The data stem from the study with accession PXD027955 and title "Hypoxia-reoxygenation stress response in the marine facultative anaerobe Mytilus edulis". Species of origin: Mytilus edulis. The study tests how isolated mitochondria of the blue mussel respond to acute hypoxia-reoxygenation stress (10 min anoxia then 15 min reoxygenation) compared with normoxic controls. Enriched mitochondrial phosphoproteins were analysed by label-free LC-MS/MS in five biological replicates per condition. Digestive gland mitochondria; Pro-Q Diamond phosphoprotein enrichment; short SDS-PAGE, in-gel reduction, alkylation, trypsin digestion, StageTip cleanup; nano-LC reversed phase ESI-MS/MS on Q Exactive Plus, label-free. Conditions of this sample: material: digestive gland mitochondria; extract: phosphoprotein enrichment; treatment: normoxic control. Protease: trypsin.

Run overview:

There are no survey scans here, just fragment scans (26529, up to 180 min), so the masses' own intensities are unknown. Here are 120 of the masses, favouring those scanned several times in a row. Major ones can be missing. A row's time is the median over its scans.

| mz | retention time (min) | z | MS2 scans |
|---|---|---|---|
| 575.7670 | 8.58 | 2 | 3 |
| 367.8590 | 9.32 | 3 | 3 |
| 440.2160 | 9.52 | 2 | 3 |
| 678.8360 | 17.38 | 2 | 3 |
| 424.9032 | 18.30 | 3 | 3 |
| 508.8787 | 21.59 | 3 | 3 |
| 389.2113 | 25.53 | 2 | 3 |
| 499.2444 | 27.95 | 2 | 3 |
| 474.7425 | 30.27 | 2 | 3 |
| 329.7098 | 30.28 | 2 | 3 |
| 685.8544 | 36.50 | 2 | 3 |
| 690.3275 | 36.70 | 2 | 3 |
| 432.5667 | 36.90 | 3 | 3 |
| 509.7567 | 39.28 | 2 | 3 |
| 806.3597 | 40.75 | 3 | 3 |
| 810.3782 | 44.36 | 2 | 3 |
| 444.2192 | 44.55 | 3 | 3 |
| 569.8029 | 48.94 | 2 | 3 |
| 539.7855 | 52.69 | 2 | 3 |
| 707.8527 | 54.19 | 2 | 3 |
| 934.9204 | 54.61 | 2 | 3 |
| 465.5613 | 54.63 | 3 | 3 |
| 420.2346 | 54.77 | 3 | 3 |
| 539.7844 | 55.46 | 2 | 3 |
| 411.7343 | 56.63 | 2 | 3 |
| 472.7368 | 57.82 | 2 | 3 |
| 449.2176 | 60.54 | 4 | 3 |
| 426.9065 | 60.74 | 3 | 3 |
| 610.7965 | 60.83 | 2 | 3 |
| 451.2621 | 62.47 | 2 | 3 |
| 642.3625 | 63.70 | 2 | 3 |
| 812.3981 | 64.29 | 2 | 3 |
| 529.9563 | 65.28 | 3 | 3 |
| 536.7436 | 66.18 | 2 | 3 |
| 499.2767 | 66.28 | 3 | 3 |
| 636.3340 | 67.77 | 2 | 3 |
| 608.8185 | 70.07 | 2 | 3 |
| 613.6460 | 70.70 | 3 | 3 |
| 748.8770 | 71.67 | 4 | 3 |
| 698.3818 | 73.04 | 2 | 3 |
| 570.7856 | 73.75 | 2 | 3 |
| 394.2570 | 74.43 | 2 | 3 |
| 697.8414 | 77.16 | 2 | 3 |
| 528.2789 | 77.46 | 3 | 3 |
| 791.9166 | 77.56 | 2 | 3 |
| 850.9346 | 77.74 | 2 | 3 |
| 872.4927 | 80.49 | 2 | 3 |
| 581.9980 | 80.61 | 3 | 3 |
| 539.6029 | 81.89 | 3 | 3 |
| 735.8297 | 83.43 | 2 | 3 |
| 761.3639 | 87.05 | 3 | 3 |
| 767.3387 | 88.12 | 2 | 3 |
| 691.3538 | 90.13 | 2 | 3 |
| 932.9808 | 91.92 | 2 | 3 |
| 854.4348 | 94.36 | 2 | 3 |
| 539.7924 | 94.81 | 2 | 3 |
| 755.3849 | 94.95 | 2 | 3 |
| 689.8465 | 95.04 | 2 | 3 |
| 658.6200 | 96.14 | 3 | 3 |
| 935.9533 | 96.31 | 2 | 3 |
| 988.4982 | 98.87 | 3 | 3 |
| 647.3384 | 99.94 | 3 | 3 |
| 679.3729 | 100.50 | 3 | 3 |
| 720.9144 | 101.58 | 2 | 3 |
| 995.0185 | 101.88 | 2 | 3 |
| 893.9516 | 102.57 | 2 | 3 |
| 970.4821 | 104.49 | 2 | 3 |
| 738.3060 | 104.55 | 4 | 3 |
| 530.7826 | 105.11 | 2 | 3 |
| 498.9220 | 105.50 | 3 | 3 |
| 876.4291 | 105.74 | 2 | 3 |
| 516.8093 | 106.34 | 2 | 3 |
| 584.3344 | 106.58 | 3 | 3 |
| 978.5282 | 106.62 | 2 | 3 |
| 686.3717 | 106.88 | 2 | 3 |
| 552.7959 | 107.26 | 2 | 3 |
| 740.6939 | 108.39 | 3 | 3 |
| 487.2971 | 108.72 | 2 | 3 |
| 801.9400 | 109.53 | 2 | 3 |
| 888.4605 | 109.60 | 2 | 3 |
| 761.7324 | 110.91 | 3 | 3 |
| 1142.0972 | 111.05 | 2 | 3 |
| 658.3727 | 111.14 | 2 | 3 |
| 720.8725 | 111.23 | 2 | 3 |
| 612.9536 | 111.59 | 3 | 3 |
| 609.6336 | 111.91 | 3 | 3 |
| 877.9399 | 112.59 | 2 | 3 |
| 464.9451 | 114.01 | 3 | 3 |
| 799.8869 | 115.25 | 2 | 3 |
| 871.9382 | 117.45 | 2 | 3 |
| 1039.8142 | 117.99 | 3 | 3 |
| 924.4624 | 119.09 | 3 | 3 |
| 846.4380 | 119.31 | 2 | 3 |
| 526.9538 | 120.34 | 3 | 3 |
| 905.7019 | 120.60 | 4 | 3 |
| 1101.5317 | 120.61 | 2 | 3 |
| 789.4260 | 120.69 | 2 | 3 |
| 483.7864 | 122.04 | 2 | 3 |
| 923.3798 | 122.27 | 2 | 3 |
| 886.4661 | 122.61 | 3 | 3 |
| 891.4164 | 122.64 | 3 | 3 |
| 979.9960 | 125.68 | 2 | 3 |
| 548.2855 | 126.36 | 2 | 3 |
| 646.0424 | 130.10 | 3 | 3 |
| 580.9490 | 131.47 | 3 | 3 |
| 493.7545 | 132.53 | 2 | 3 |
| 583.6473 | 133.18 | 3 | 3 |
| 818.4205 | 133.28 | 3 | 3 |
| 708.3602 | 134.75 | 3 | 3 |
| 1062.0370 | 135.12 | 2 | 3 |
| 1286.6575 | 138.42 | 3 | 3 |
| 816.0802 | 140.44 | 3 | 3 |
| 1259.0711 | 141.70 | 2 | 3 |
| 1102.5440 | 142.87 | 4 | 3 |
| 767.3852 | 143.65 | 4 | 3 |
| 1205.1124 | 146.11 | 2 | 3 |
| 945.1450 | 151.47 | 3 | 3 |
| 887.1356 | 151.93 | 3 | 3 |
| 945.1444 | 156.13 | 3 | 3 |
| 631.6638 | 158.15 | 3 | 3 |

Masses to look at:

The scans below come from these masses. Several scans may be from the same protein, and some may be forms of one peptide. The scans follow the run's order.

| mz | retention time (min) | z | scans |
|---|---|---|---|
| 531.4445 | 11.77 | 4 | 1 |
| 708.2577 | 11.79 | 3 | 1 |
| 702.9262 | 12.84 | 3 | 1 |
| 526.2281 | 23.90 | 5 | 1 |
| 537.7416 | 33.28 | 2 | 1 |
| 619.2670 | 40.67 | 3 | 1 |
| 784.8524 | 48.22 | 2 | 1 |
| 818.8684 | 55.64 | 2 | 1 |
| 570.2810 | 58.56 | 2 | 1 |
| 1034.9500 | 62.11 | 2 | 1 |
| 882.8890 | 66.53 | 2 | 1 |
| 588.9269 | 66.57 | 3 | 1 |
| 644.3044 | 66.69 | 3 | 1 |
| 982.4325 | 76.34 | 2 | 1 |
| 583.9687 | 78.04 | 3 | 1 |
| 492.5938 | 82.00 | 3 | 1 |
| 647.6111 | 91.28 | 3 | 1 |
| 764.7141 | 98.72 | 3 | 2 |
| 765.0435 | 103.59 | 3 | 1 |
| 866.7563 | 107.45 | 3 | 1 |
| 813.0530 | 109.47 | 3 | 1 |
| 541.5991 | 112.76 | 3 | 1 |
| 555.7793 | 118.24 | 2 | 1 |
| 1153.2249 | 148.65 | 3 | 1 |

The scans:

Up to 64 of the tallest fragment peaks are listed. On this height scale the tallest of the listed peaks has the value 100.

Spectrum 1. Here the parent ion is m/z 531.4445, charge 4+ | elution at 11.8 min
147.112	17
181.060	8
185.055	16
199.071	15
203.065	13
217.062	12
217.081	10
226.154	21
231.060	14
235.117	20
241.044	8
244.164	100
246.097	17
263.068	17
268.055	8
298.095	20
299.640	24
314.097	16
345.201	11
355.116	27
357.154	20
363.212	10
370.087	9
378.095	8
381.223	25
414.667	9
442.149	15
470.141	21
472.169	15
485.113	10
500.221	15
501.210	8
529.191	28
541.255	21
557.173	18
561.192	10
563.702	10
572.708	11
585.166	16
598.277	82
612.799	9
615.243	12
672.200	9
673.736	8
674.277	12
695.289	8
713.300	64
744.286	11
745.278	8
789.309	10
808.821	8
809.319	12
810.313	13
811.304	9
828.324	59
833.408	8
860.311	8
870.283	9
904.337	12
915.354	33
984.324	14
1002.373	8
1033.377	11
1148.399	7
Matches:
1. M[Oxidation]DDEDDRNNSSDDGC[Carbamidomethyl]HPK, probability 99%
Source protein: Apextrin C-terminal domain-containing protein (MEDL_28642, A0A8S3S184)
Marked peaks:
* 147.112 = y1
* 185.055 = int(SD-H2O)
* 199.071 = b2-CH4SO
* 203.065 = int(SD)
* 226.154 = y2-H2O
* 231.060 = int(DD)
* 235.117 = int(HP)
* 244.164 = y2
* 263.068 = b2
* 298.095 = int(C[Carbamidomethyl]H)
* 299.640 = y5++
* 314.097 = b3-CH4SO
* 355.116 = int(GC[Carbamidomethyl]H)
* 357.154 = y6++
* 363.212 = y3-H2O
* 378.095 = b3
* 381.223 = y3
* 414.667 = y7++
* 470.141 = int(DGC[Carbamidomethyl]H)
* 500.221 = int(DRNN)
* 501.210 = y13+++
* 541.255 = y4
* 561.192 = b9++
* 598.277 = y5
* 695.289 = y6-H2O
* 713.300 = y6
* 808.821 = y14++
* 809.319 = y14++ M+1
* 810.313 = y7-H2O
* 811.304 = y7-NH3
* 828.324 = y7
* 915.354 = y8

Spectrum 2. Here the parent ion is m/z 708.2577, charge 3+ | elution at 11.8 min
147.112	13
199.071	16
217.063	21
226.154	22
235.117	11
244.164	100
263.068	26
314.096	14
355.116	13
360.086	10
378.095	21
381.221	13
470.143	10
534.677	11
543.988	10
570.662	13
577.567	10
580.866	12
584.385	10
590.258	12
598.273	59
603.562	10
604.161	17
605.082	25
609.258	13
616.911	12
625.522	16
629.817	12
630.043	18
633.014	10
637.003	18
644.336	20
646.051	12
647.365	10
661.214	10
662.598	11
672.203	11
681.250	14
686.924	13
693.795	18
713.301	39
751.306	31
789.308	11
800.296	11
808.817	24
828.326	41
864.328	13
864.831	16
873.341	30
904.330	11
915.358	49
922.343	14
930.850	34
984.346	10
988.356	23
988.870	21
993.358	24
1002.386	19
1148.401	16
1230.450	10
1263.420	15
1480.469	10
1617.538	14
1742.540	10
Same neutral mass as scan 1, in a different charge state and at about the same time. Shared peaks include that scan's y1, y2, y3, y5, y6, y7, y8 and y14++.
Matches:
1. M[Oxidation]DDEDDRNNSSDDGC[Carbamidomethyl]HPK, probability 99%
Source protein: Apextrin C-terminal domain-containing protein (MEDL_28642, A0A8S3S184)
Marked peaks:
* 147.112 = y1
* 199.071 = b2-CH4SO
* 226.154 = y2-H2O
* 235.117 = int(HP)
* 244.164 = y2
* 263.068 = b2
* 314.096 = b3-CH4SO
* 355.116 = int(GC[Carbamidomethyl]H)
* 360.086 = b3-H2O
* 378.095 = b3
* 381.221 = y3
* 470.143 = int(DGC[Carbamidomethyl]H)
* 598.273 = y5
* 686.924 = precursor-CH4SO+++
* 693.795 = y12++
* 713.301 = y6
* 751.306 = y13++
* 800.296 = y14-NH3++
* 808.817 = y14++
* 828.326 = y7
* 864.328 = y15-H2O++
* 864.831 = y15-NH3++
* 873.341 = y15++
* 915.358 = y8
* 922.343 = y16-NH3++
* 930.850 = y16++
* 988.356 = y17++
* 1002.386 = y9
* 1742.540 = b15

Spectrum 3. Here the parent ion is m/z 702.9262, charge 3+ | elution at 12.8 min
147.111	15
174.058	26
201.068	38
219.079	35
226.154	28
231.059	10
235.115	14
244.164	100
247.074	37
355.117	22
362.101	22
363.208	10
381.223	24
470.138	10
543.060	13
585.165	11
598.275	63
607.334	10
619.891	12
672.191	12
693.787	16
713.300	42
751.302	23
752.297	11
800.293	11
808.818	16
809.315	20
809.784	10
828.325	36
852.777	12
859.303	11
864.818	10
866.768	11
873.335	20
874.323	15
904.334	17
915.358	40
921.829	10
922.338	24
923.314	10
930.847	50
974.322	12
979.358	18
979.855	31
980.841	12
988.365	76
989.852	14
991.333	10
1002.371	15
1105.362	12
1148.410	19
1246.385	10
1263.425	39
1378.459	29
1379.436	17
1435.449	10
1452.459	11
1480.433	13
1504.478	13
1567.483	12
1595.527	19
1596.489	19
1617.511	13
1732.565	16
Compared with scan 1, this peptide measures about 15.99 Da lighter. Shared peaks include that scan's y1, y2, y3, y5, y6, y7, y8 and y14++. Shifted by that mass: that scan's b2 to 247.074, b3 to 362.101.
Matches:
1. MDDEDDRNNSSDDGC[Carbamidomethyl]HPK, probability 99%
Source protein: Apextrin C-terminal domain-containing protein (MEDL_28642, A0A8S3S184)
Marked peaks:
* 147.111 = y1
* 219.079 = a2
* 226.154 = y2-H2O
* 231.059 = int(DD)
* 235.115 = int(HP)
* 244.164 = y2
* 247.074 = b2
* 355.117 = int(GC[Carbamidomethyl]H)
* 362.101 = b3
* 381.223 = y3
* 598.275 = y5
* 693.787 = y12++
* 713.300 = y6
* 751.302 = y13++
* 808.818 = y14++
* 809.315 = y14++ M+1
* 828.325 = y7
* 864.818 = y15-NH3++
* 873.335 = y15++
* 915.358 = y8
* 922.338 = y16-NH3++
* 930.847 = y16++
* 974.322 = b8-NH3
* 979.358 = y17-H2O++
* 979.855 = y17-NH3++
* 980.841 = b17++
* 988.365 = y17++
* 991.333 = b8

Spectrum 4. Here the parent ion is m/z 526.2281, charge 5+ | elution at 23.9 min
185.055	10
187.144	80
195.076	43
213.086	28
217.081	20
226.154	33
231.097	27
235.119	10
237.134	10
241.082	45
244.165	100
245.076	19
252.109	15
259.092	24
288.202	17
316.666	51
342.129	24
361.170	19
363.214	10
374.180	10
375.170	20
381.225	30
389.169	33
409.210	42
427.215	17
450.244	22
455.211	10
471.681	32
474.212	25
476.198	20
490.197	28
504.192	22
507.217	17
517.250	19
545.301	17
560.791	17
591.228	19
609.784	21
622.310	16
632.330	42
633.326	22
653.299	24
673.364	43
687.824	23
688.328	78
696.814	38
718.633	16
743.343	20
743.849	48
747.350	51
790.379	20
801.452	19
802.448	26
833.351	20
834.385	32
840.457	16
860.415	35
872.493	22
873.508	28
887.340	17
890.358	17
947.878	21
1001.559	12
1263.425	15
Matches:
1. EETIKMDDEDDRNNSSDGGHHPK via the M+1 peak, probability 99%
Source protein: Apextrin C-terminal domain-containing protein (MEDL_28642, A0A8S3S184)
Marked peaks:
* 226.154 = y2-H2O
* 231.097 = a2
* 241.082 = b2-H2O
* 244.165 = y2
* 252.109 = int(GGH)
* 259.092 = b2
* 316.666 = y6++
* 342.129 = b3-H2O
* 363.214 = y3-H2O
* 374.180 = y7++
* 375.170 = int(KMD)
* 381.225 = y3
* 389.169 = int(GGHH)
* 455.211 = b4-H2O
* 474.212 = y13+++
* 490.197 = int(KMDD)
* 632.330 = y6
* 653.299 = y12++
* 718.633 = y19+++
* 747.350 = y7
* 834.385 = y8
* 890.358 = y16++
* 947.878 = y17++

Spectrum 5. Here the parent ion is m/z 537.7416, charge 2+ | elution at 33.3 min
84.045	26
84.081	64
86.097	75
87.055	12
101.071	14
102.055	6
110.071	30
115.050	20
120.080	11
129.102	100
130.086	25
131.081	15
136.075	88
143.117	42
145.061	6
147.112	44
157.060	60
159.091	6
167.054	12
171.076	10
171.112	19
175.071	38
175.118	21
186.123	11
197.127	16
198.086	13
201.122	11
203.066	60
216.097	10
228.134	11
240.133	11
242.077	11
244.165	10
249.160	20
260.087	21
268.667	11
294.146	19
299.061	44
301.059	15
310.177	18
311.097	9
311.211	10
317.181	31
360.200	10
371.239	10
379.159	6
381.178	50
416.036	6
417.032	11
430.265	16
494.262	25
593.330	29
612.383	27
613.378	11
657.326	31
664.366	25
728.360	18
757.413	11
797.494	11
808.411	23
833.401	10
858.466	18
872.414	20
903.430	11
Matches:
1. SDGSAYISM[Oxidation]K, probability 99%
Source protein: Apextrin C-terminal domain-containing protein (MEDL_28642, A0A8S3S184)
Marked peaks:
* 84.081 = immonium K-NH3
* 86.097 = immonium L/I
* 129.102 = y1-H2O
* 130.086 = y1-NH3
* 136.075 = immonium Y
* 147.112 = y1
* 175.071 = a2
* 198.086 = int(GSA-H2O)
* 203.066 = b2
* 216.097 = int(GSA)
* 242.077 = b3-H2O
* 260.087 = b3
* 294.146 = y2
* 317.181 = y3-CH4SO
* 379.159 = int(GSAY)
* 381.178 = y3
* 430.265 = y4-CH4SO
* 494.262 = y4
* 593.330 = y5-CH4SO
* 657.326 = y5
* 664.366 = y6-CH4SO
* 728.360 = y6
* 808.411 = y8-CH4SO
* 872.414 = y8

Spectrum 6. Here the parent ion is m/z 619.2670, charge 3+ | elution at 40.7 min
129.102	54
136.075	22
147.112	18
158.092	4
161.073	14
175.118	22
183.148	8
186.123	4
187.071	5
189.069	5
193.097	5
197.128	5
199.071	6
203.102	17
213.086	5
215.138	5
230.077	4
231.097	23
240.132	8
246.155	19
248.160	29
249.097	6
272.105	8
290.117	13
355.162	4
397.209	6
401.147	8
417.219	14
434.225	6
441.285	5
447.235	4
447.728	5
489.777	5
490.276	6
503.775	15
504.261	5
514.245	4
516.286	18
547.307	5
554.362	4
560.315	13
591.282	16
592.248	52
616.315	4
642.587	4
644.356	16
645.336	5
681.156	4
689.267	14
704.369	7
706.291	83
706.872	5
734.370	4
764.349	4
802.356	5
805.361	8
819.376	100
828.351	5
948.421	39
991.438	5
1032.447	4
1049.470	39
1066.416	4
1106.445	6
Matches:
1. ESFEQKDADC[Carbamidomethyl]EVQNR via the M+1 peak, probability 85%
2. ESFEQ[Deamidated]KDADC[Carbamidomethyl]EVQNR, probability 5%
Source protein: Uncharacterized protein (MEDL_20514, A0A8S3RHB1)
Marked peaks for the first candidate:
* 158.092 = y1-NH3
* 175.118 = y1
* 199.071 = b2-H2O
* 417.219 = y3
* 516.286 = y4
* 645.336 = y5
* 805.361 = y6
* 1106.445 = y9

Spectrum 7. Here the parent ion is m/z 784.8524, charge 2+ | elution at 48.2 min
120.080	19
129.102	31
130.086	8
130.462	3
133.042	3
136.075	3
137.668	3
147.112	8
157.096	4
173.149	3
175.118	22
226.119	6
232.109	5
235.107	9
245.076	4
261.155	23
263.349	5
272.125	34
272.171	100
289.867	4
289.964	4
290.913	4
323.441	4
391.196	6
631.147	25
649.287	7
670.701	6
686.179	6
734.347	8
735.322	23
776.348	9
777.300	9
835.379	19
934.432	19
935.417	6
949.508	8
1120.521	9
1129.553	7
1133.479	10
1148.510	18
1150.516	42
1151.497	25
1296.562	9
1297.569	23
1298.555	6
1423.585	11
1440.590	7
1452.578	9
Matches:
1. VGDFSEVREEC[Carbamidomethyl]NK, probability 99%
Source protein: peptidylprolyl isomerase (MEDL_23279, A0A8S3RIT4)
Marked peaks:
* 120.080 = immonium F
* 129.102 = a2
* 130.086 = y1-NH3
* 133.042 = immonium C(cam)
* 147.112 = y1
* 157.096 = b2
* 235.107 = int(FS)
* 261.155 = y2
* 272.125 = b3
* 649.287 = y10++
* 734.347 = b7
* 735.322 = y12++
* 776.348 = precursor-NH3++
* 835.379 = y6
* 934.432 = y7
* 1120.521 = a10
* 1133.479 = y9-NH3
* 1148.510 = b10
* 1150.516 = y9
* 1297.569 = y10
* 1452.578 = y12-NH3

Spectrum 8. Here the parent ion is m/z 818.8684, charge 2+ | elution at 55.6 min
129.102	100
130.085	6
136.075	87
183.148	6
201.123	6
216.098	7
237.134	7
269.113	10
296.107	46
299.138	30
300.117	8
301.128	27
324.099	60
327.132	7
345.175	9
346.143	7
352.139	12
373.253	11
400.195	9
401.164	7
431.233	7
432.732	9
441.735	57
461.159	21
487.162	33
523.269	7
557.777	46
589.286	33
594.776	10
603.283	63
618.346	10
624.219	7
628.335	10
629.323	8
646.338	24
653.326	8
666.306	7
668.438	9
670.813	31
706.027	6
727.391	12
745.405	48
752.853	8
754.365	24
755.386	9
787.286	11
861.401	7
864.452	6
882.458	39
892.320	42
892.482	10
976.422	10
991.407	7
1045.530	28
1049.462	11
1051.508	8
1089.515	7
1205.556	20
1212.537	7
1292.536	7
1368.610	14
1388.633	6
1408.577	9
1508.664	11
Matches:
1. KTDTTVVHYC[Carbamidomethyl]YYS, probability 99%
Source protein: Apextrin C-terminal domain-containing protein (MEDL_28642, A0A8S3S184)
Marked peaks:
* 136.075 = immonium Y
* 201.123 = int(TV)
* 237.134 = int(VH)
* 269.113 = y2
* 296.107 = int(YC[Carbamidomethyl]-CO)
* 299.138 = int(YY-CO)
* 301.128 = int(HY)
* 324.099 = int(YC[Carbamidomethyl])
* 327.132 = int(YY)
* 345.175 = b3
* 400.195 = int(VHY)
* 432.732 = b8-H2O++
* 441.735 = b8++
* 461.159 = int(HYC[Carbamidomethyl])
* 487.162 = int(YC[Carbamidomethyl]Y)
* 523.269 = b9++
* 594.776 = b10-NH3++
* 603.283 = b10++
* 618.346 = a6
* 624.219 = int(HYC[Carbamidomethyl]Y)
* 628.335 = b6-H2O
* 629.323 = b6-NH3
* 646.338 = b6
* 727.391 = b7-H2O
* 745.405 = b7
* 864.452 = b8-H2O
* 882.458 = b8
* 892.320 = y6
* 991.407 = y7
* 1045.530 = b9
* 1205.556 = b10
* 1292.536 = y10
* 1368.610 = b11

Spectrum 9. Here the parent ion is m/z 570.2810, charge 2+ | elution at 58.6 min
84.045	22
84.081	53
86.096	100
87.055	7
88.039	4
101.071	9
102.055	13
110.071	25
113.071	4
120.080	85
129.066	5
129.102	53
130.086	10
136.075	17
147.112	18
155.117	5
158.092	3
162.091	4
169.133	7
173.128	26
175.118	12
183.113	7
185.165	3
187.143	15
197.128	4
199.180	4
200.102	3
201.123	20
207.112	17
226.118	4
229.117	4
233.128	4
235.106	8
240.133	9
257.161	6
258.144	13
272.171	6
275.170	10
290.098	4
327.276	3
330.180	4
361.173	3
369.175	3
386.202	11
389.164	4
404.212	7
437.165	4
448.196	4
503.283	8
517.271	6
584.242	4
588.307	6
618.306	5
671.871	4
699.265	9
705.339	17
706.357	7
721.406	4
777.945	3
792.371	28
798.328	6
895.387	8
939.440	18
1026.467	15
Matches:
1. LSFSSDVEQK, probability 99%
Source protein: SLC16A10 (MEDL_6964, A0A8S3QAX6)
Marked peaks:
* 84.045 = immonium E-H2O
* 84.081 = immonium K-NH3
* 86.096 = immonium L/I
* 88.039 = immonium D
* 101.071 = immonium Q
* 102.055 = immonium E
* 120.080 = immonium F
* 129.102 = y1-H2O
* 130.086 = y1-NH3
* 147.112 = y1
* 173.128 = a2
* 183.113 = b2-H2O
* 201.123 = b2
* 207.112 = int(SF-CO)
* 229.117 = int(VE)
* 235.106 = int(SF)
* 257.161 = y2-H2O
* 258.144 = y2-NH3
* 275.170 = y2
* 290.098 = int(SSD)
* 330.180 = b3-H2O
* 386.202 = y3-H2O
* 389.164 = int(SSDV)
* 404.212 = y3
* 437.165 = int(FSSD)
* 503.283 = y4
* 618.306 = y5
* 705.339 = y6
* 792.371 = y7
* 939.440 = y8
* 1026.467 = y9

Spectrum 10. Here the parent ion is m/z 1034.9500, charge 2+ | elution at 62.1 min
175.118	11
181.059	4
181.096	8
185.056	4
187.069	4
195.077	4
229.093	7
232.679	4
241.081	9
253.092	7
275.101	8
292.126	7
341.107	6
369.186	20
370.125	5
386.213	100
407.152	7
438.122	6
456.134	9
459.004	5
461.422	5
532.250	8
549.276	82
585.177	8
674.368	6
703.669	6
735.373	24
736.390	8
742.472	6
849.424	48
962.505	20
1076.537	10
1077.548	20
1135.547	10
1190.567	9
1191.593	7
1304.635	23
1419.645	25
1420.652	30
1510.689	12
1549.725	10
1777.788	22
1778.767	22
Matches:
1. YQDNEDNNNINSVYPNR, probability 99%
Source protein: a variant or close relative of Apextrin C-terminal domain-containing protein (MEDL_28642, A0A8S3S184)
Marked peaks:
* 175.118 = y1
* 229.093 = int(NN)
* 275.101 = b2-NH3
* 292.126 = b2
* 369.186 = y3-NH3
* 386.213 = y3
* 407.152 = b3
* 532.250 = y4-NH3
* 549.276 = y4
* 735.373 = y6
* 849.424 = y7
* 962.505 = y8
* 1076.537 = y9
* 1304.635 = y11
* 1419.645 = y12
* 1420.652 = y12 M+1
* 1777.788 = y15

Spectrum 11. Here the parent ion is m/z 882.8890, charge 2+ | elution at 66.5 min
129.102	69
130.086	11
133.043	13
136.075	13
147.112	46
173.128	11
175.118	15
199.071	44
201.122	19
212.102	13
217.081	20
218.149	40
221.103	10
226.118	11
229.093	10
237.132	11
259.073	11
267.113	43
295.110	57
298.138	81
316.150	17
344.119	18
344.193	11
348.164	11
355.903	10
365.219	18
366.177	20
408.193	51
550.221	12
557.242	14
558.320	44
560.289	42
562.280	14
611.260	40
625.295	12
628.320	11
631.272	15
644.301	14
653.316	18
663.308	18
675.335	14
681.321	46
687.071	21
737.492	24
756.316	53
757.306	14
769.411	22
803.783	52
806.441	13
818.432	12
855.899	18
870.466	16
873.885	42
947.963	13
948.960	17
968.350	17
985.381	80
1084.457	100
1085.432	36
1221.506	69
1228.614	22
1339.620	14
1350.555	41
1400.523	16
Matches:
1. ESVVEHVNDC[Carbamidomethyl]C[Carbamidomethyl]AFAK, probability 99%
Source protein: SLC16A10 (MEDL_6964, A0A8S3QAX6)
Marked peaks:
* 129.102 = y1-H2O
* 130.086 = y1-NH3
* 133.043 = immonium C(cam)
* 147.112 = y1
* 199.071 = b2-H2O
* 201.122 = y2-NH3
* 217.081 = b2
* 218.149 = y2
* 237.132 = int(HV)
* 298.138 = b3-H2O
* 316.150 = b3
* 348.164 = int(VEH-H2O)
* 365.219 = y3
* 366.177 = int(VEH)
* 611.260 = y10++
* 663.308 = b6-H2O
* 681.321 = b6
* 756.316 = y6
* 873.885 = precursor-H2O++
* 968.350 = y8-NH3
* 985.381 = y8
* 1084.457 = y9
* 1221.506 = y10
* 1350.555 = y11

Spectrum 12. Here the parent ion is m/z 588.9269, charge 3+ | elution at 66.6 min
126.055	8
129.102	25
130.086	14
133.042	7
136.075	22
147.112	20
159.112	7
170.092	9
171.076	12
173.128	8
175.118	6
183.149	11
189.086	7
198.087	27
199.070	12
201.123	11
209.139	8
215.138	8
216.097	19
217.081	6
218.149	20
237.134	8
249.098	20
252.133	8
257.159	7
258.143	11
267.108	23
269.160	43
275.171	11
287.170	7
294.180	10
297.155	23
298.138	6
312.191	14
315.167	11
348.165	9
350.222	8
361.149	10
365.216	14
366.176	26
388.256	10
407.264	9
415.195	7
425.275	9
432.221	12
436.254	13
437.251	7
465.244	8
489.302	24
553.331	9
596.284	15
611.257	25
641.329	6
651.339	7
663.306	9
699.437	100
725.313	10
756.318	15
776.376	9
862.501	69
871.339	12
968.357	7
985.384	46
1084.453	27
The same neutral mass as scan 11, in a different charge state and at about the same time. Recurring here: scan 11's b2, y1, y2, y3, y6, y8, y9 and y10++.
Matches:
1. ESVVEHVNDC[Carbamidomethyl]C[Carbamidomethyl]AFAK, probability 99%
Source protein: SLC16A10 (MEDL_6964, A0A8S3QAX6)
Marked peaks:
* 129.102 = y1-H2O
* 130.086 = y1-NH3
* 133.042 = immonium C(cam)
* 147.112 = y1
* 189.086 = a2
* 199.070 = b2-H2O
* 201.123 = y2-NH3
* 217.081 = b2
* 218.149 = y2
* 298.138 = b3-H2O
* 348.165 = int(VEH-H2O)
* 365.216 = y3
* 366.176 = int(VEH)
* 436.254 = y4
* 465.244 = int(VVEH)
* 596.284 = y5
* 611.257 = y10++
* 663.306 = b6-H2O
* 725.313 = y12++
* 756.318 = y6
* 871.339 = y7
* 968.357 = y8-NH3
* 985.384 = y8
* 1084.453 = y9

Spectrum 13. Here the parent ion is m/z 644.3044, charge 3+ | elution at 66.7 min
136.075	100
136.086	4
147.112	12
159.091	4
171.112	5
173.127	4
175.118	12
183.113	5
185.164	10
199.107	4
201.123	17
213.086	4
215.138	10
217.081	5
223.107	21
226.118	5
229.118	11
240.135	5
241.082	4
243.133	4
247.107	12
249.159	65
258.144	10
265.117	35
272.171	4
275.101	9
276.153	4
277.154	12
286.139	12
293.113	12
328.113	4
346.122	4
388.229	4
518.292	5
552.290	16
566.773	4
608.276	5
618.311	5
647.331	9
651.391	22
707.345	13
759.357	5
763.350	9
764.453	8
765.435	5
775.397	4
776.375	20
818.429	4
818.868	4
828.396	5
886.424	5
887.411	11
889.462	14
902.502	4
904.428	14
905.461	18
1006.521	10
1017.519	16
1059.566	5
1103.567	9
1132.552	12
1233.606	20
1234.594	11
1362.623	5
Matches:
1. YLEYETDLQEENKEK, probability 99%
Source protein: peptidylprolyl isomerase (MEDL_23279, A0A8S3RIT4)
Marked peaks:
* 136.075 = immonium Y
* 147.112 = y1
* 201.123 = int(DL-CO)
* 215.138 = int(LE-CO)
* 217.081 = int(TD)
* 229.118 = int(DL)
* 243.133 = int(LE)
* 249.159 = a2
* 258.144 = y2-H2O
* 265.117 = int(EY-CO)
* 275.101 = int(EY-H2O)
* 276.153 = y2
* 277.154 = b2
* 293.113 = int(EY)
* 328.113 = int(ETD-H2O)
* 346.122 = int(ETD)
* 518.292 = y4
* 566.773 = y9++
* 647.331 = y5
* 759.357 = y6-NH3
* 763.350 = y12++
* 776.375 = y6
* 818.868 = y13-H2O++
* 886.424 = y7-H2O
* 887.411 = y7-NH3
* 904.428 = y7
* 1017.519 = y8
* 1132.552 = y9
* 1233.606 = y10
* 1362.623 = y11

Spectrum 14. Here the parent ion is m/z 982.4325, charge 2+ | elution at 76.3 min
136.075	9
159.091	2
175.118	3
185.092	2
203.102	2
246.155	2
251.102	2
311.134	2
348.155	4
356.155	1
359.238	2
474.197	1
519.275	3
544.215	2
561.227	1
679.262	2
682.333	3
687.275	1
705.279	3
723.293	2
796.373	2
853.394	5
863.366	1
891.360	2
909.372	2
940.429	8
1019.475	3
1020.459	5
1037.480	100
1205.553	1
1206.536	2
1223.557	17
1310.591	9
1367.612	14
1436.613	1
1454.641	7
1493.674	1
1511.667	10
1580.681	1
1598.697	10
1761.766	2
Matches:
1. TTYSGSGSWPSGNYC[Carbamidomethyl]IAR, probability 99%
Source protein: Apextrin C-terminal domain-containing protein (MEDL_28642, A0A8S3S184)
Marked peaks:
* 136.075 = immonium Y
* 159.091 = immonium W
* 175.118 = y1
* 185.092 = b2-H2O
* 203.102 = b2
* 246.155 = y2
* 251.102 = int(YS)
* 348.155 = b3-H2O
* 356.155 = int(PSGN)
* 359.238 = y3
* 519.275 = y4
* 682.333 = y5
* 723.293 = b8-H2O
* 796.373 = y6
* 853.394 = y7
* 909.372 = b9-H2O
* 940.429 = y8
* 1019.475 = y9-H2O
* 1020.459 = y9-NH3
* 1037.480 = y9
* 1205.553 = y10-H2O
* 1206.536 = y10-NH3
* 1223.557 = y10
* 1310.591 = y11
* 1367.612 = y12
* 1454.641 = y13
* 1511.667 = y14
* 1580.681 = y15-H2O
* 1598.697 = y15
* 1761.766 = y16

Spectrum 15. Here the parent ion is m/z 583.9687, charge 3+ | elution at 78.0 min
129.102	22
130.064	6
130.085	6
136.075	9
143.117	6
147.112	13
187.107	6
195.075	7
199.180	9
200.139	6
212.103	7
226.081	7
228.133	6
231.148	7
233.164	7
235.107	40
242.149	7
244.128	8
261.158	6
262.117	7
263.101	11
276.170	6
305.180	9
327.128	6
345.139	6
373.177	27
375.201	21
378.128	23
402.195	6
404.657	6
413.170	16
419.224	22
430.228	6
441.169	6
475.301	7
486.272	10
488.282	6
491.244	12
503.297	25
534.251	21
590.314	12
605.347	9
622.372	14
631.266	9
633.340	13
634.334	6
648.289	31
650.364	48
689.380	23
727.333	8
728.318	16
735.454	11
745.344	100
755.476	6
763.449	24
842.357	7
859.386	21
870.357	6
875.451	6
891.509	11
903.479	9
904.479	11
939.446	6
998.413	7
Matches:
1. KFNLFLQNPNDNGTK, probability 99%
Source protein: CLIC2 (MEDL_67841, A0A8S3VMX2)
Marked peaks:
* 129.102 = y1-H2O
* 130.085 = y1-NH3
* 147.112 = y1
* 200.139 = int(NL-CO)
* 212.103 = int(NP)
* 228.133 = int(NL)
* 233.164 = int(LF-CO)
* 242.149 = int(LQ)
* 261.158 = int(LF)
* 262.117 = int(FN)
* 276.170 = b2
* 305.180 = y3
* 327.128 = int(PND)
* 373.177 = y7++
* 375.201 = int(FNL)
* 402.195 = y4-NH3
* 419.224 = y4
* 441.169 = int(NPND)
* 475.301 = a4
* 486.272 = b4-NH3
* 488.282 = int(NLFL)
* 503.297 = b4
* 534.251 = y5
* 622.372 = a5
* 631.266 = y6-NH3
* 633.340 = b5-NH3
* 648.289 = y6
* 650.364 = b5
* 727.333 = y7-H2O
* 728.318 = y7-NH3
* 735.454 = a6
* 745.344 = y7
* 763.449 = b6
* 842.357 = y8-NH3
* 859.386 = y8
* 875.451 = precursor++
* 891.509 = b7
Probably mixed in: DFDVVVSEQK (2+, m/z 583.29): b2 263.101, b3 378.128, y4 491.244, y5 590.314, y6 689.380, y8 903.479

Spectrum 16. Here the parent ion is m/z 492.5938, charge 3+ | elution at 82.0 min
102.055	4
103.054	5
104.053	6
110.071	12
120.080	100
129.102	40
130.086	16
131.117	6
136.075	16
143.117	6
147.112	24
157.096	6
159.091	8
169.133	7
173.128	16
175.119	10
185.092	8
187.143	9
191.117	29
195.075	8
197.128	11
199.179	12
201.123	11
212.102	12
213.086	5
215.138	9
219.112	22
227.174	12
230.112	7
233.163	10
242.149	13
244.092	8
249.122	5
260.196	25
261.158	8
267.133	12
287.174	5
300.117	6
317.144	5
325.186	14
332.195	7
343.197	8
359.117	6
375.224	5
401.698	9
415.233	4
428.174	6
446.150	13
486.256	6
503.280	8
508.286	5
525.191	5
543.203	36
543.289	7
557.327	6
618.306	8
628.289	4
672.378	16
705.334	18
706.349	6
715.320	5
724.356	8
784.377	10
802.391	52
Matches:
1. AFIQTLPSDQDIK, probability 99%
Source protein: CLIC2 (MEDL_67841, A0A8S3VMX2)
Marked peaks:
* 120.080 = immonium F
* 129.102 = y1-H2O
* 130.086 = y1-NH3
* 147.112 = y1
* 157.096 = int(PS-CO)
* 185.092 = int(PS)
* 187.143 = int(TL-CO)
* 191.117 = a2
* 197.128 = int(TL-H2O)
* 212.102 = int(QT-H2O)
* 215.138 = int(TL)
* 219.112 = b2
* 230.112 = int(QT)
* 233.163 = int(FI-CO)
* 242.149 = int(IQ)
* 244.092 = int(DQ)
* 260.196 = y2
* 261.158 = int(FI)
* 300.117 = int(PSD)
* 325.186 = int(IQT-H2O)
* 332.195 = b3
* 343.197 = int(IQT)
* 359.117 = int(DQD)
* 375.224 = y3
* 401.698 = y7++
* 428.174 = int(PSDQ)
* 446.150 = int(SDQD)
* 486.256 = y4-NH3
* 503.280 = y4
* 543.203 = int(PSDQD)
* 543.289 = b5-H2O
* 618.306 = y5
* 705.334 = y6
* 784.377 = y7-H2O
* 802.391 = y7

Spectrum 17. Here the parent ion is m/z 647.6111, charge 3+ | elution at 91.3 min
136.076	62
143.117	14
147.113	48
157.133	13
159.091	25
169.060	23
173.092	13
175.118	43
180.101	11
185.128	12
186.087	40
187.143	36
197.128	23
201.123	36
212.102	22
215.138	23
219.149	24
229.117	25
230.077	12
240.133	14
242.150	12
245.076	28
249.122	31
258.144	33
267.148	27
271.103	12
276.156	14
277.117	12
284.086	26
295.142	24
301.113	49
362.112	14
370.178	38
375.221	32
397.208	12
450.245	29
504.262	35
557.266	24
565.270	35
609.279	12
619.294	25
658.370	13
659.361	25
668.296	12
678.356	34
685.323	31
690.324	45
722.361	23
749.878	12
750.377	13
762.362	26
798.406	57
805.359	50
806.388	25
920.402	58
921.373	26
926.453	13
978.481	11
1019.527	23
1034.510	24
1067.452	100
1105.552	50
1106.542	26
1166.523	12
Matches:
1. GQDISNC[Carbamidomethyl]VFDDADEVEK, probability 99%
Source protein: CLIC2 (MEDL_67841, A0A8S3VMX2)
Marked peaks:
* 147.113 = y1
* 169.060 = b2-NH3
* 186.087 = b2
* 258.144 = y2-H2O
* 276.156 = y2
* 284.086 = b3-NH3
* 301.113 = b3
* 362.112 = int(SNC[Carbamidomethyl])
* 375.221 = y3
* 504.262 = y4
* 619.294 = y5
* 690.324 = y6
* 805.359 = y7
* 920.402 = y8
* 1067.452 = y9
* 1166.523 = y10

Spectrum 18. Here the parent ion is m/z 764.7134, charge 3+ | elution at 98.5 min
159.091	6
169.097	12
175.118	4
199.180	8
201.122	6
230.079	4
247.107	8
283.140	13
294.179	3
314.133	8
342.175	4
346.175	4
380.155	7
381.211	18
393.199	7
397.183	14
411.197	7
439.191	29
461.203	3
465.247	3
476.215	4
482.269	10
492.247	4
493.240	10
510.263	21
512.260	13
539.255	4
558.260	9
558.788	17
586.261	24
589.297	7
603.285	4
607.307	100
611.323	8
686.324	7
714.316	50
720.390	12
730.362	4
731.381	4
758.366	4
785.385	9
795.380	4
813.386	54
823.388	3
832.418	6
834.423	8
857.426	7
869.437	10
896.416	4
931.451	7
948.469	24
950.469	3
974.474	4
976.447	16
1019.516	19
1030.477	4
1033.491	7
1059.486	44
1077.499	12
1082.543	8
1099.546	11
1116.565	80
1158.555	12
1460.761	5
Matches:
1. SDVHFQVYTVPANNLPESFK, probability 99%
Source protein: CLIC2 (MEDL_67841, A0A8S3VMX2)
Marked peaks:
* 169.097 = int(PA)
* 201.122 = int(TV)
* 283.140 = int(PAN)
* 294.179 = y2
* 314.133 = int(PES)
* 342.175 = int(NNL)
* 381.211 = y3
* 397.183 = int(PANN)
* 411.197 = a4
* 439.191 = b4
* 461.203 = int(PESF)
* 492.247 = y4-H2O
* 510.263 = y4
* 512.260 = int(VHFQ)
* 539.255 = b9++
* 558.788 = y10++
* 586.261 = b5
* 589.297 = y5-H2O
* 607.307 = y5
* 686.324 = a6
* 714.316 = b6
* 720.390 = y6
* 731.381 = y13-H2O++
* 795.380 = b7-H2O
* 813.386 = b7
* 834.423 = y7
* 931.451 = y8-NH3
* 948.469 = y8
* 976.447 = b8
* 1019.516 = y9
* 1059.486 = b9-H2O
* 1077.499 = b9
* 1099.546 = y10-NH3
* 1116.565 = y10
* 1158.555 = b10-H2O

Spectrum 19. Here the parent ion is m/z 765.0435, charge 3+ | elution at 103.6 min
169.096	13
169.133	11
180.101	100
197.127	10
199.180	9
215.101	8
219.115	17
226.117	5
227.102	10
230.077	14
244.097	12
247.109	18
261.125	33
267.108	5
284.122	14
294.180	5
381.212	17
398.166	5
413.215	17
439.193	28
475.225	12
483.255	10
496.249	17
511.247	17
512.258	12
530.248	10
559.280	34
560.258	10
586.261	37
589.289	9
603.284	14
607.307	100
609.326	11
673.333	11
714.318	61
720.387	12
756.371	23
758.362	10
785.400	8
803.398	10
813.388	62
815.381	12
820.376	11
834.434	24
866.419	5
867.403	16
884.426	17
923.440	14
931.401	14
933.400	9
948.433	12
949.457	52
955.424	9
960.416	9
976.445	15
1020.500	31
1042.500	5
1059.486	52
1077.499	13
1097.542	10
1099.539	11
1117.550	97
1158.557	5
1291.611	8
Against scan 18, the neutral mass is about 0.99 Da heavier. Shared peaks include scan 18's b7, b8, b9, y2, y3, y5, y6 and y7. Moved by the same mass, divided by the ion's charge: that scan's y8 to 949.457, y9 to 1020.500, y10 to 1117.550, y10++ to 559.280.
Matches:
1. SDVHFQVYTVPAN[Deamidated]NLPESFK, probability 95%
Source protein: CLIC2 (MEDL_67841, A0A8S3VMX2)
Marked peaks:
* 169.096 = int(PA)
* 169.133 = int(VP-CO)
* 197.127 = int(VP)
* 215.101 = int(DV)
* 227.102 = int(PE)
* 230.077 = int(N[Deamidated]N)
* 284.122 = b3-H2O
* 294.180 = y2
* 381.212 = y3
* 398.166 = int(PAN[Deamidated]N)
* 439.193 = b4
* 511.247 = int(PAN[Deamidated]NL)
* 512.258 = int(VHFQ)
* 530.248 = b9-H2O++
* 559.280 = y10++
* 586.261 = b5
* 607.307 = y5
* 714.318 = b6
* 720.387 = y6
* 813.388 = b7
* 834.434 = y7
* 948.433 = b17-NH3++
* 949.457 = y8
* 976.445 = b8
* 1020.500 = y9
* 1059.486 = b9-H2O
* 1077.499 = b9
* 1099.539 = y10-H2O
* 1117.550 = y10
* 1158.557 = b10-H2O

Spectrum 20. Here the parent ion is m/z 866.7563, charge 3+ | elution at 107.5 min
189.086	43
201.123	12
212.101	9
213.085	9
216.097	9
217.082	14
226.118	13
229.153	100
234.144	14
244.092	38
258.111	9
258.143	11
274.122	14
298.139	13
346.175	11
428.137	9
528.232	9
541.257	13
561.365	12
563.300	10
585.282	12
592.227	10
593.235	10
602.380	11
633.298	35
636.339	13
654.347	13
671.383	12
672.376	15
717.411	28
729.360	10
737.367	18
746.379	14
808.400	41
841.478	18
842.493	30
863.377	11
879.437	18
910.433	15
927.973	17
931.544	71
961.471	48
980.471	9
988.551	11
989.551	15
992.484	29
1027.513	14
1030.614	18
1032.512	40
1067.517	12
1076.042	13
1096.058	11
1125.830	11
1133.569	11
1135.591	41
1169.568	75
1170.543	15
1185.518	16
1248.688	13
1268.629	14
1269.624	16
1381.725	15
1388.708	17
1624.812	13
Matches:
1. TSSGGGPAETELELVHASQIWNGEK via the M+1 peak, probability 90%
Source protein: SLC16A10 (MEDL_6964, A0A8S3QAX6)
Marked peaks:
* 189.086 = b2
* 212.101 = int(GGP)
* 226.118 = int(GPA)
* 258.111 = b3-H2O
* 258.143 = y2-H2O
* 298.139 = int(PAE)
* 528.232 = int(PAETE)
* 585.282 = y10++
* 633.298 = y5
* 729.360 = y6-NH3
* 746.379 = y6
* 961.471 = y8
* 1027.513 = y18++
* 1032.512 = y9
* 1067.517 = b21-NH3++
* 1169.568 = y10
* 1268.629 = y11
* 1269.624 = y11 M+1
* 1381.725 = y12

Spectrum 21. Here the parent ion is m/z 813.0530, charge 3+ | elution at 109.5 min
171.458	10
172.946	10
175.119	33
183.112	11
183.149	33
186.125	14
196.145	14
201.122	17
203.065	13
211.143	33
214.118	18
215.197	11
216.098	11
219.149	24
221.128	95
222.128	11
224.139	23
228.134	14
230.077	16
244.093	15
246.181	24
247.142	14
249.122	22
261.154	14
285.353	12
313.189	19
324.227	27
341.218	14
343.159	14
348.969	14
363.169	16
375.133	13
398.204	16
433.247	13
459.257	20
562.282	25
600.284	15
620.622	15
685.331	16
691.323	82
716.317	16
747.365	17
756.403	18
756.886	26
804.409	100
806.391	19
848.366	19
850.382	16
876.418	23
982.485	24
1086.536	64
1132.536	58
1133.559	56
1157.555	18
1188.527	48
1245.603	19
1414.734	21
Matches:
1. TFNEEINTQNLDNVIENSDVK via the M+1 peak, probability 45%
2. TFNEEINTQN[Deamidated]LDNVIENSDVK, probability 25%
3. TFNEEIN[Deamidated]TQNLDNVIENSDVK, probability 10%
4. TFNEEINTQ[Deamidated]NLDNVIENSDVK, probability 10%
Source protein: Uncharacterized protein (MEDL_20514, A0A8S3RHB1)
Marked peaks for the first candidate:
* 221.128 = a2
* 246.181 = y2
* 249.122 = b2
* 343.159 = int(NLD)
* 363.169 = b3
* 562.282 = y5
* 691.323 = y6
* 716.317 = b6-H2O
* 804.409 = y7
* 848.366 = b7
* 1132.536 = y10

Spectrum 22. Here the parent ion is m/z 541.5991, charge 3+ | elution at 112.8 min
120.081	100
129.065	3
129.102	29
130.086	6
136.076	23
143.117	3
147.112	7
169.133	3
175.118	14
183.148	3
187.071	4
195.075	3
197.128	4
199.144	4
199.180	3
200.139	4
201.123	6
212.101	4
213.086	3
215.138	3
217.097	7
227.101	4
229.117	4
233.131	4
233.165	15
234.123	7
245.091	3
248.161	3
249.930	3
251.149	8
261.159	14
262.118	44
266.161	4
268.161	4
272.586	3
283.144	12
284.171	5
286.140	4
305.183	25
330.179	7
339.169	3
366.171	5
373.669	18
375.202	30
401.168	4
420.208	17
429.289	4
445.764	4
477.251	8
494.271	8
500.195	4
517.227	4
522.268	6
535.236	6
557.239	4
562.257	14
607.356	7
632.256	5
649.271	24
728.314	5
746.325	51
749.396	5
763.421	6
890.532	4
Matches:
1. FNLFLQNPNDN[Deamidated]GTK, probability 99%
Source protein: CLIC2 (MEDL_67841, A0A8S3VMX2)
Marked peaks:
* 120.081 = immonium F
* 129.102 = y1-H2O
* 130.086 = y1-NH3
* 147.112 = y1
* 212.101 = int(NP)
* 233.165 = int(LF-CO)
* 234.123 = a2
* 245.091 = b2-NH3
* 248.161 = y2
* 261.159 = int(LF)
* 262.118 = b2
* 305.183 = y3
* 373.669 = y7++
* 375.202 = b3
* 420.208 = y4
* 517.227 = y5-H2O
* 522.268 = b4
* 535.236 = y5
* 632.256 = y6-NH3
* 649.271 = y6
* 728.314 = y7-H2O
* 746.325 = y7
* 763.421 = b6

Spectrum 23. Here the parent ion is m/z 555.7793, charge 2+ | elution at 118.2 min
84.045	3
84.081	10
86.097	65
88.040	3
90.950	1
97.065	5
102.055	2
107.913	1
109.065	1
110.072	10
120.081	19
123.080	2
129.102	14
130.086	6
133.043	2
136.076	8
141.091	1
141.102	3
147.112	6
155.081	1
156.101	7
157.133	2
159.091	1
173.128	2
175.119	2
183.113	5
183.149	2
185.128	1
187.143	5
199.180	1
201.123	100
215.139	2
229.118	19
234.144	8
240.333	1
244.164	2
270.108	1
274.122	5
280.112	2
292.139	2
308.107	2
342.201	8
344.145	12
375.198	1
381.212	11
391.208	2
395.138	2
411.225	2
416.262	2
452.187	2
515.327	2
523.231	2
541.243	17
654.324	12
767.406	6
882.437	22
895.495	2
Matches:
1. DIDLLC[Carbamidomethyl]FSK, probability 99%
Source protein: Uncharacterized protein (MEDL_4880, A0A8S3PZB3)
Marked peaks:
* 84.081 = immonium K-NH3
* 86.097 = immonium L/I
* 88.040 = a1
* 120.081 = immonium F
* 129.102 = y1-H2O
* 130.086 = y1-NH3
* 133.043 = immonium C(cam)
* 147.112 = y1
* 201.123 = a2
* 229.118 = b2
* 234.144 = y2
* 274.122 = int(LC[Carbamidomethyl])
* 280.112 = int(C[Carbamidomethyl]F-CO)
* 308.107 = int(C[Carbamidomethyl]F)
* 342.201 = int(IDL)
* 344.145 = b3
* 381.212 = y3
* 395.138 = int(C[Carbamidomethyl]FS)
* 523.231 = y4-H2O
* 541.243 = y4
* 654.324 = y5
* 767.406 = y6
* 882.437 = y7

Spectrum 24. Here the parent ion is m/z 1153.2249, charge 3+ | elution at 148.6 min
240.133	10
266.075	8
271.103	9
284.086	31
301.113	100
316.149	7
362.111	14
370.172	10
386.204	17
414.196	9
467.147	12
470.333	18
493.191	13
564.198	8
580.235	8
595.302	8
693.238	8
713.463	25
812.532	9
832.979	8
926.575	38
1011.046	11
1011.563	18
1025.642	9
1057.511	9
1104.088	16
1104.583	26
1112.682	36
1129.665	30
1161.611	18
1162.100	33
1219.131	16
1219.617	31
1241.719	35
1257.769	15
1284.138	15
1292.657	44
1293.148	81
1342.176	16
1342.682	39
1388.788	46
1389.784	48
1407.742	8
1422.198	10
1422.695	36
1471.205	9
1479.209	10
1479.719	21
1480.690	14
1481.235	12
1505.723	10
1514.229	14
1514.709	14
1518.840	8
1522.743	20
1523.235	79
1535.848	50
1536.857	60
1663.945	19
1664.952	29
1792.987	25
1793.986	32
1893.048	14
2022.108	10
Relative to scan 17, this peptide measures about 1516.84 Da heavier. Recurring here: scan 17's b3. Shifted by that mass: scan 17's y1 to 1663.945 (y14 here), y2 to 1792.987 (y15 here).
Matches:
1. GQDISNC[Carbamidomethyl]VFDDADEVEKFFESVNVSRPLLK, probability 99%
Source protein: CLIC2 (MEDL_67841, A0A8S3VMX2)
Marked peaks:
* 284.086 = b3-NH3
* 301.113 = b3
* 316.149 = int(DIS)
* 362.111 = int(SNC[Carbamidomethyl])
* 386.204 = a4
* 414.196 = b4
* 470.333 = y4
* 713.463 = y6
* 812.532 = y7
* 926.575 = y8
* 1011.046 = y17++
* 1025.642 = y9
* 1104.088 = y19++
* 1104.583 = y19++ M+1
* 1112.682 = y10
* 1161.611 = y20++
* 1219.131 = y21++
* 1241.719 = y11
* 1284.138 = y22-NH3++
* 1292.657 = y22++
* 1293.148 = y22++ M+1
* 1342.176 = y23++
* 1342.682 = y23++ M+1
* 1388.788 = y12
* 1389.784 = y12 M+1
* 1422.198 = y24++
* 1479.209 = y25++
* 1479.719 = y25++ M+1
* 1514.229 = y26-NH3++
* 1518.840 = y13-NH3
* 1522.743 = y26++
* 1535.848 = y13
* 1536.857 = y13 M+1
* 1663.945 = y14
* 1664.952 = y14 M+1
* 1792.987 = y15
* 1793.986 = y15 M+1

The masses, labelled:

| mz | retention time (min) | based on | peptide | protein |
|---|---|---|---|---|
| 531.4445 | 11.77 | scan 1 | M[Oxidation]DDEDDRNNSSDDGC[Carbamidomethyl]HPK | Apextrin C-terminal domain-containing protein (A0A8S3S184) |
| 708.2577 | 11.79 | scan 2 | M[Oxidation]DDEDDRNNSSDDGC[Carbamidomethyl]HPK | Apextrin C-terminal domain-containing protein (A0A8S3S184) |
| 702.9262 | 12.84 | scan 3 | MDDEDDRNNSSDDGC[Carbamidomethyl]HPK | Apextrin C-terminal domain-containing protein (A0A8S3S184) |
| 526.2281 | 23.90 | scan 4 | EETIKMDDEDDRNNSSDGGHHPK via the M+1 peak | Apextrin C-terminal domain-containing protein (A0A8S3S184) |
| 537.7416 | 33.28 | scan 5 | SDGSAYISM[Oxidation]K | Apextrin C-terminal domain-containing protein (A0A8S3S184) |
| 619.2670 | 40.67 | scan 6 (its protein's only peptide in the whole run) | ESFEQKDADC[Carbamidomethyl]EVQNR via the M+1 peak | Uncharacterized protein (A0A8S3RHB1) (rests on one peptide) |
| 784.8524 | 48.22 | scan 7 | VGDFSEVREEC[Carbamidomethyl]NK | peptidylprolyl isomerase (A0A8S3RIT4) |
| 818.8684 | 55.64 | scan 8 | KTDTTVVHYC[Carbamidomethyl]YYS | Apextrin C-terminal domain-containing protein (A0A8S3S184) |
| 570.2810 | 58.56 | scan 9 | LSFSSDVEQK | SLC16A10 (A0A8S3QAX6) |
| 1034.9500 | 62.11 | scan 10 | YQDNEDNNNINSVYPNR | a variant or close relative of Apextrin C-terminal domain-containing protein (A0A8S3S184) |
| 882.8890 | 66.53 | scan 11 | ESVVEHVNDC[Carbamidomethyl]C[Carbamidomethyl]AFAK | SLC16A10 (A0A8S3QAX6) |
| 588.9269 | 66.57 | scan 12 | ESVVEHVNDC[Carbamidomethyl]C[Carbamidomethyl]AFAK | SLC16A10 (A0A8S3QAX6) |
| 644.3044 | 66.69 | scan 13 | YLEYETDLQEENKEK | peptidylprolyl isomerase (A0A8S3RIT4) |
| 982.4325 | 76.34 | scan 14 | TTYSGSGSWPSGNYC[Carbamidomethyl]IAR | Apextrin C-terminal domain-containing protein (A0A8S3S184) |
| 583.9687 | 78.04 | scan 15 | KFNLFLQNPNDNGTK | CLIC2 (A0A8S3VMX2) |
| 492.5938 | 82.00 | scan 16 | AFIQTLPSDQDIK | CLIC2 (A0A8S3VMX2) |
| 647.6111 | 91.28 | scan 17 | GQDISNC[Carbamidomethyl]VFDDADEVEK | CLIC2 (A0A8S3VMX2) |
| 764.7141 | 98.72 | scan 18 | SDVHFQVYTVPANNLPESFK | CLIC2 (A0A8S3VMX2) |
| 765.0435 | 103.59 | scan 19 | SDVHFQVYTVPAN[Deamidated]NLPESFK | CLIC2 (A0A8S3VMX2) |
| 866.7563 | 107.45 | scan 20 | TSSGGGPAETELELVHASQIWNGEK via the M+1 peak | SLC16A10 (A0A8S3QAX6) |
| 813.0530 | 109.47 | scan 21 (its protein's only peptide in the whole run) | TFNEEINTQNLDNVIENSDVK via the M+1 peak (uncertain) | Uncharacterized protein (A0A8S3RHB1) (rests on one peptide) |
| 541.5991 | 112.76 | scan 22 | FNLFLQNPNDN[Deamidated]GTK | CLIC2 (A0A8S3VMX2) |
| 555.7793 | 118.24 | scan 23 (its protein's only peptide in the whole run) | DIDLLC[Carbamidomethyl]FSK | Uncharacterized protein (A0A8S3PZB3) (rests on one peptide) |
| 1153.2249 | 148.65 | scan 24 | GQDISNC[Carbamidomethyl]VFDDADEVEKFFESVNVSRPLLK | CLIC2 (A0A8S3VMX2) |

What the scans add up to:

- Scans 1, 2, 3, 4, 5, 8, 10 and 14: 6 peptides of Apextrin C-terminal domain-containing protein (MEDL_28642, A0A8S3S184) or of its close relatives.
- Scans 6 and 21: 2 peptides of Uncharacterized protein (MEDL_20514, A0A8S3RHB1). These scans cover residues 87-107 and 258-272 of its 383 residues.
- Scans 7 and 13: 2 peptides of peptidylprolyl isomerase (MEDL_23279, A0A8S3RIT4). These scans cover residues 318-332 and 351-363 of its 497 residues.
- Scans 9, 11, 12 and 20: 3 peptides of SLC16A10 (MEDL_6964, A0A8S3QAX6). These scans cover residues 7-16, 241-255 and 554-578 of its 684 residues.
- Scans 15, 16, 17, 18, 19, 22 and 24: 6 peptides of CLIC2 (MEDL_67841, A0A8S3VMX2). These scans cover residues 52-71, 92-121, 140-154 and 224-236 of its 278 residues.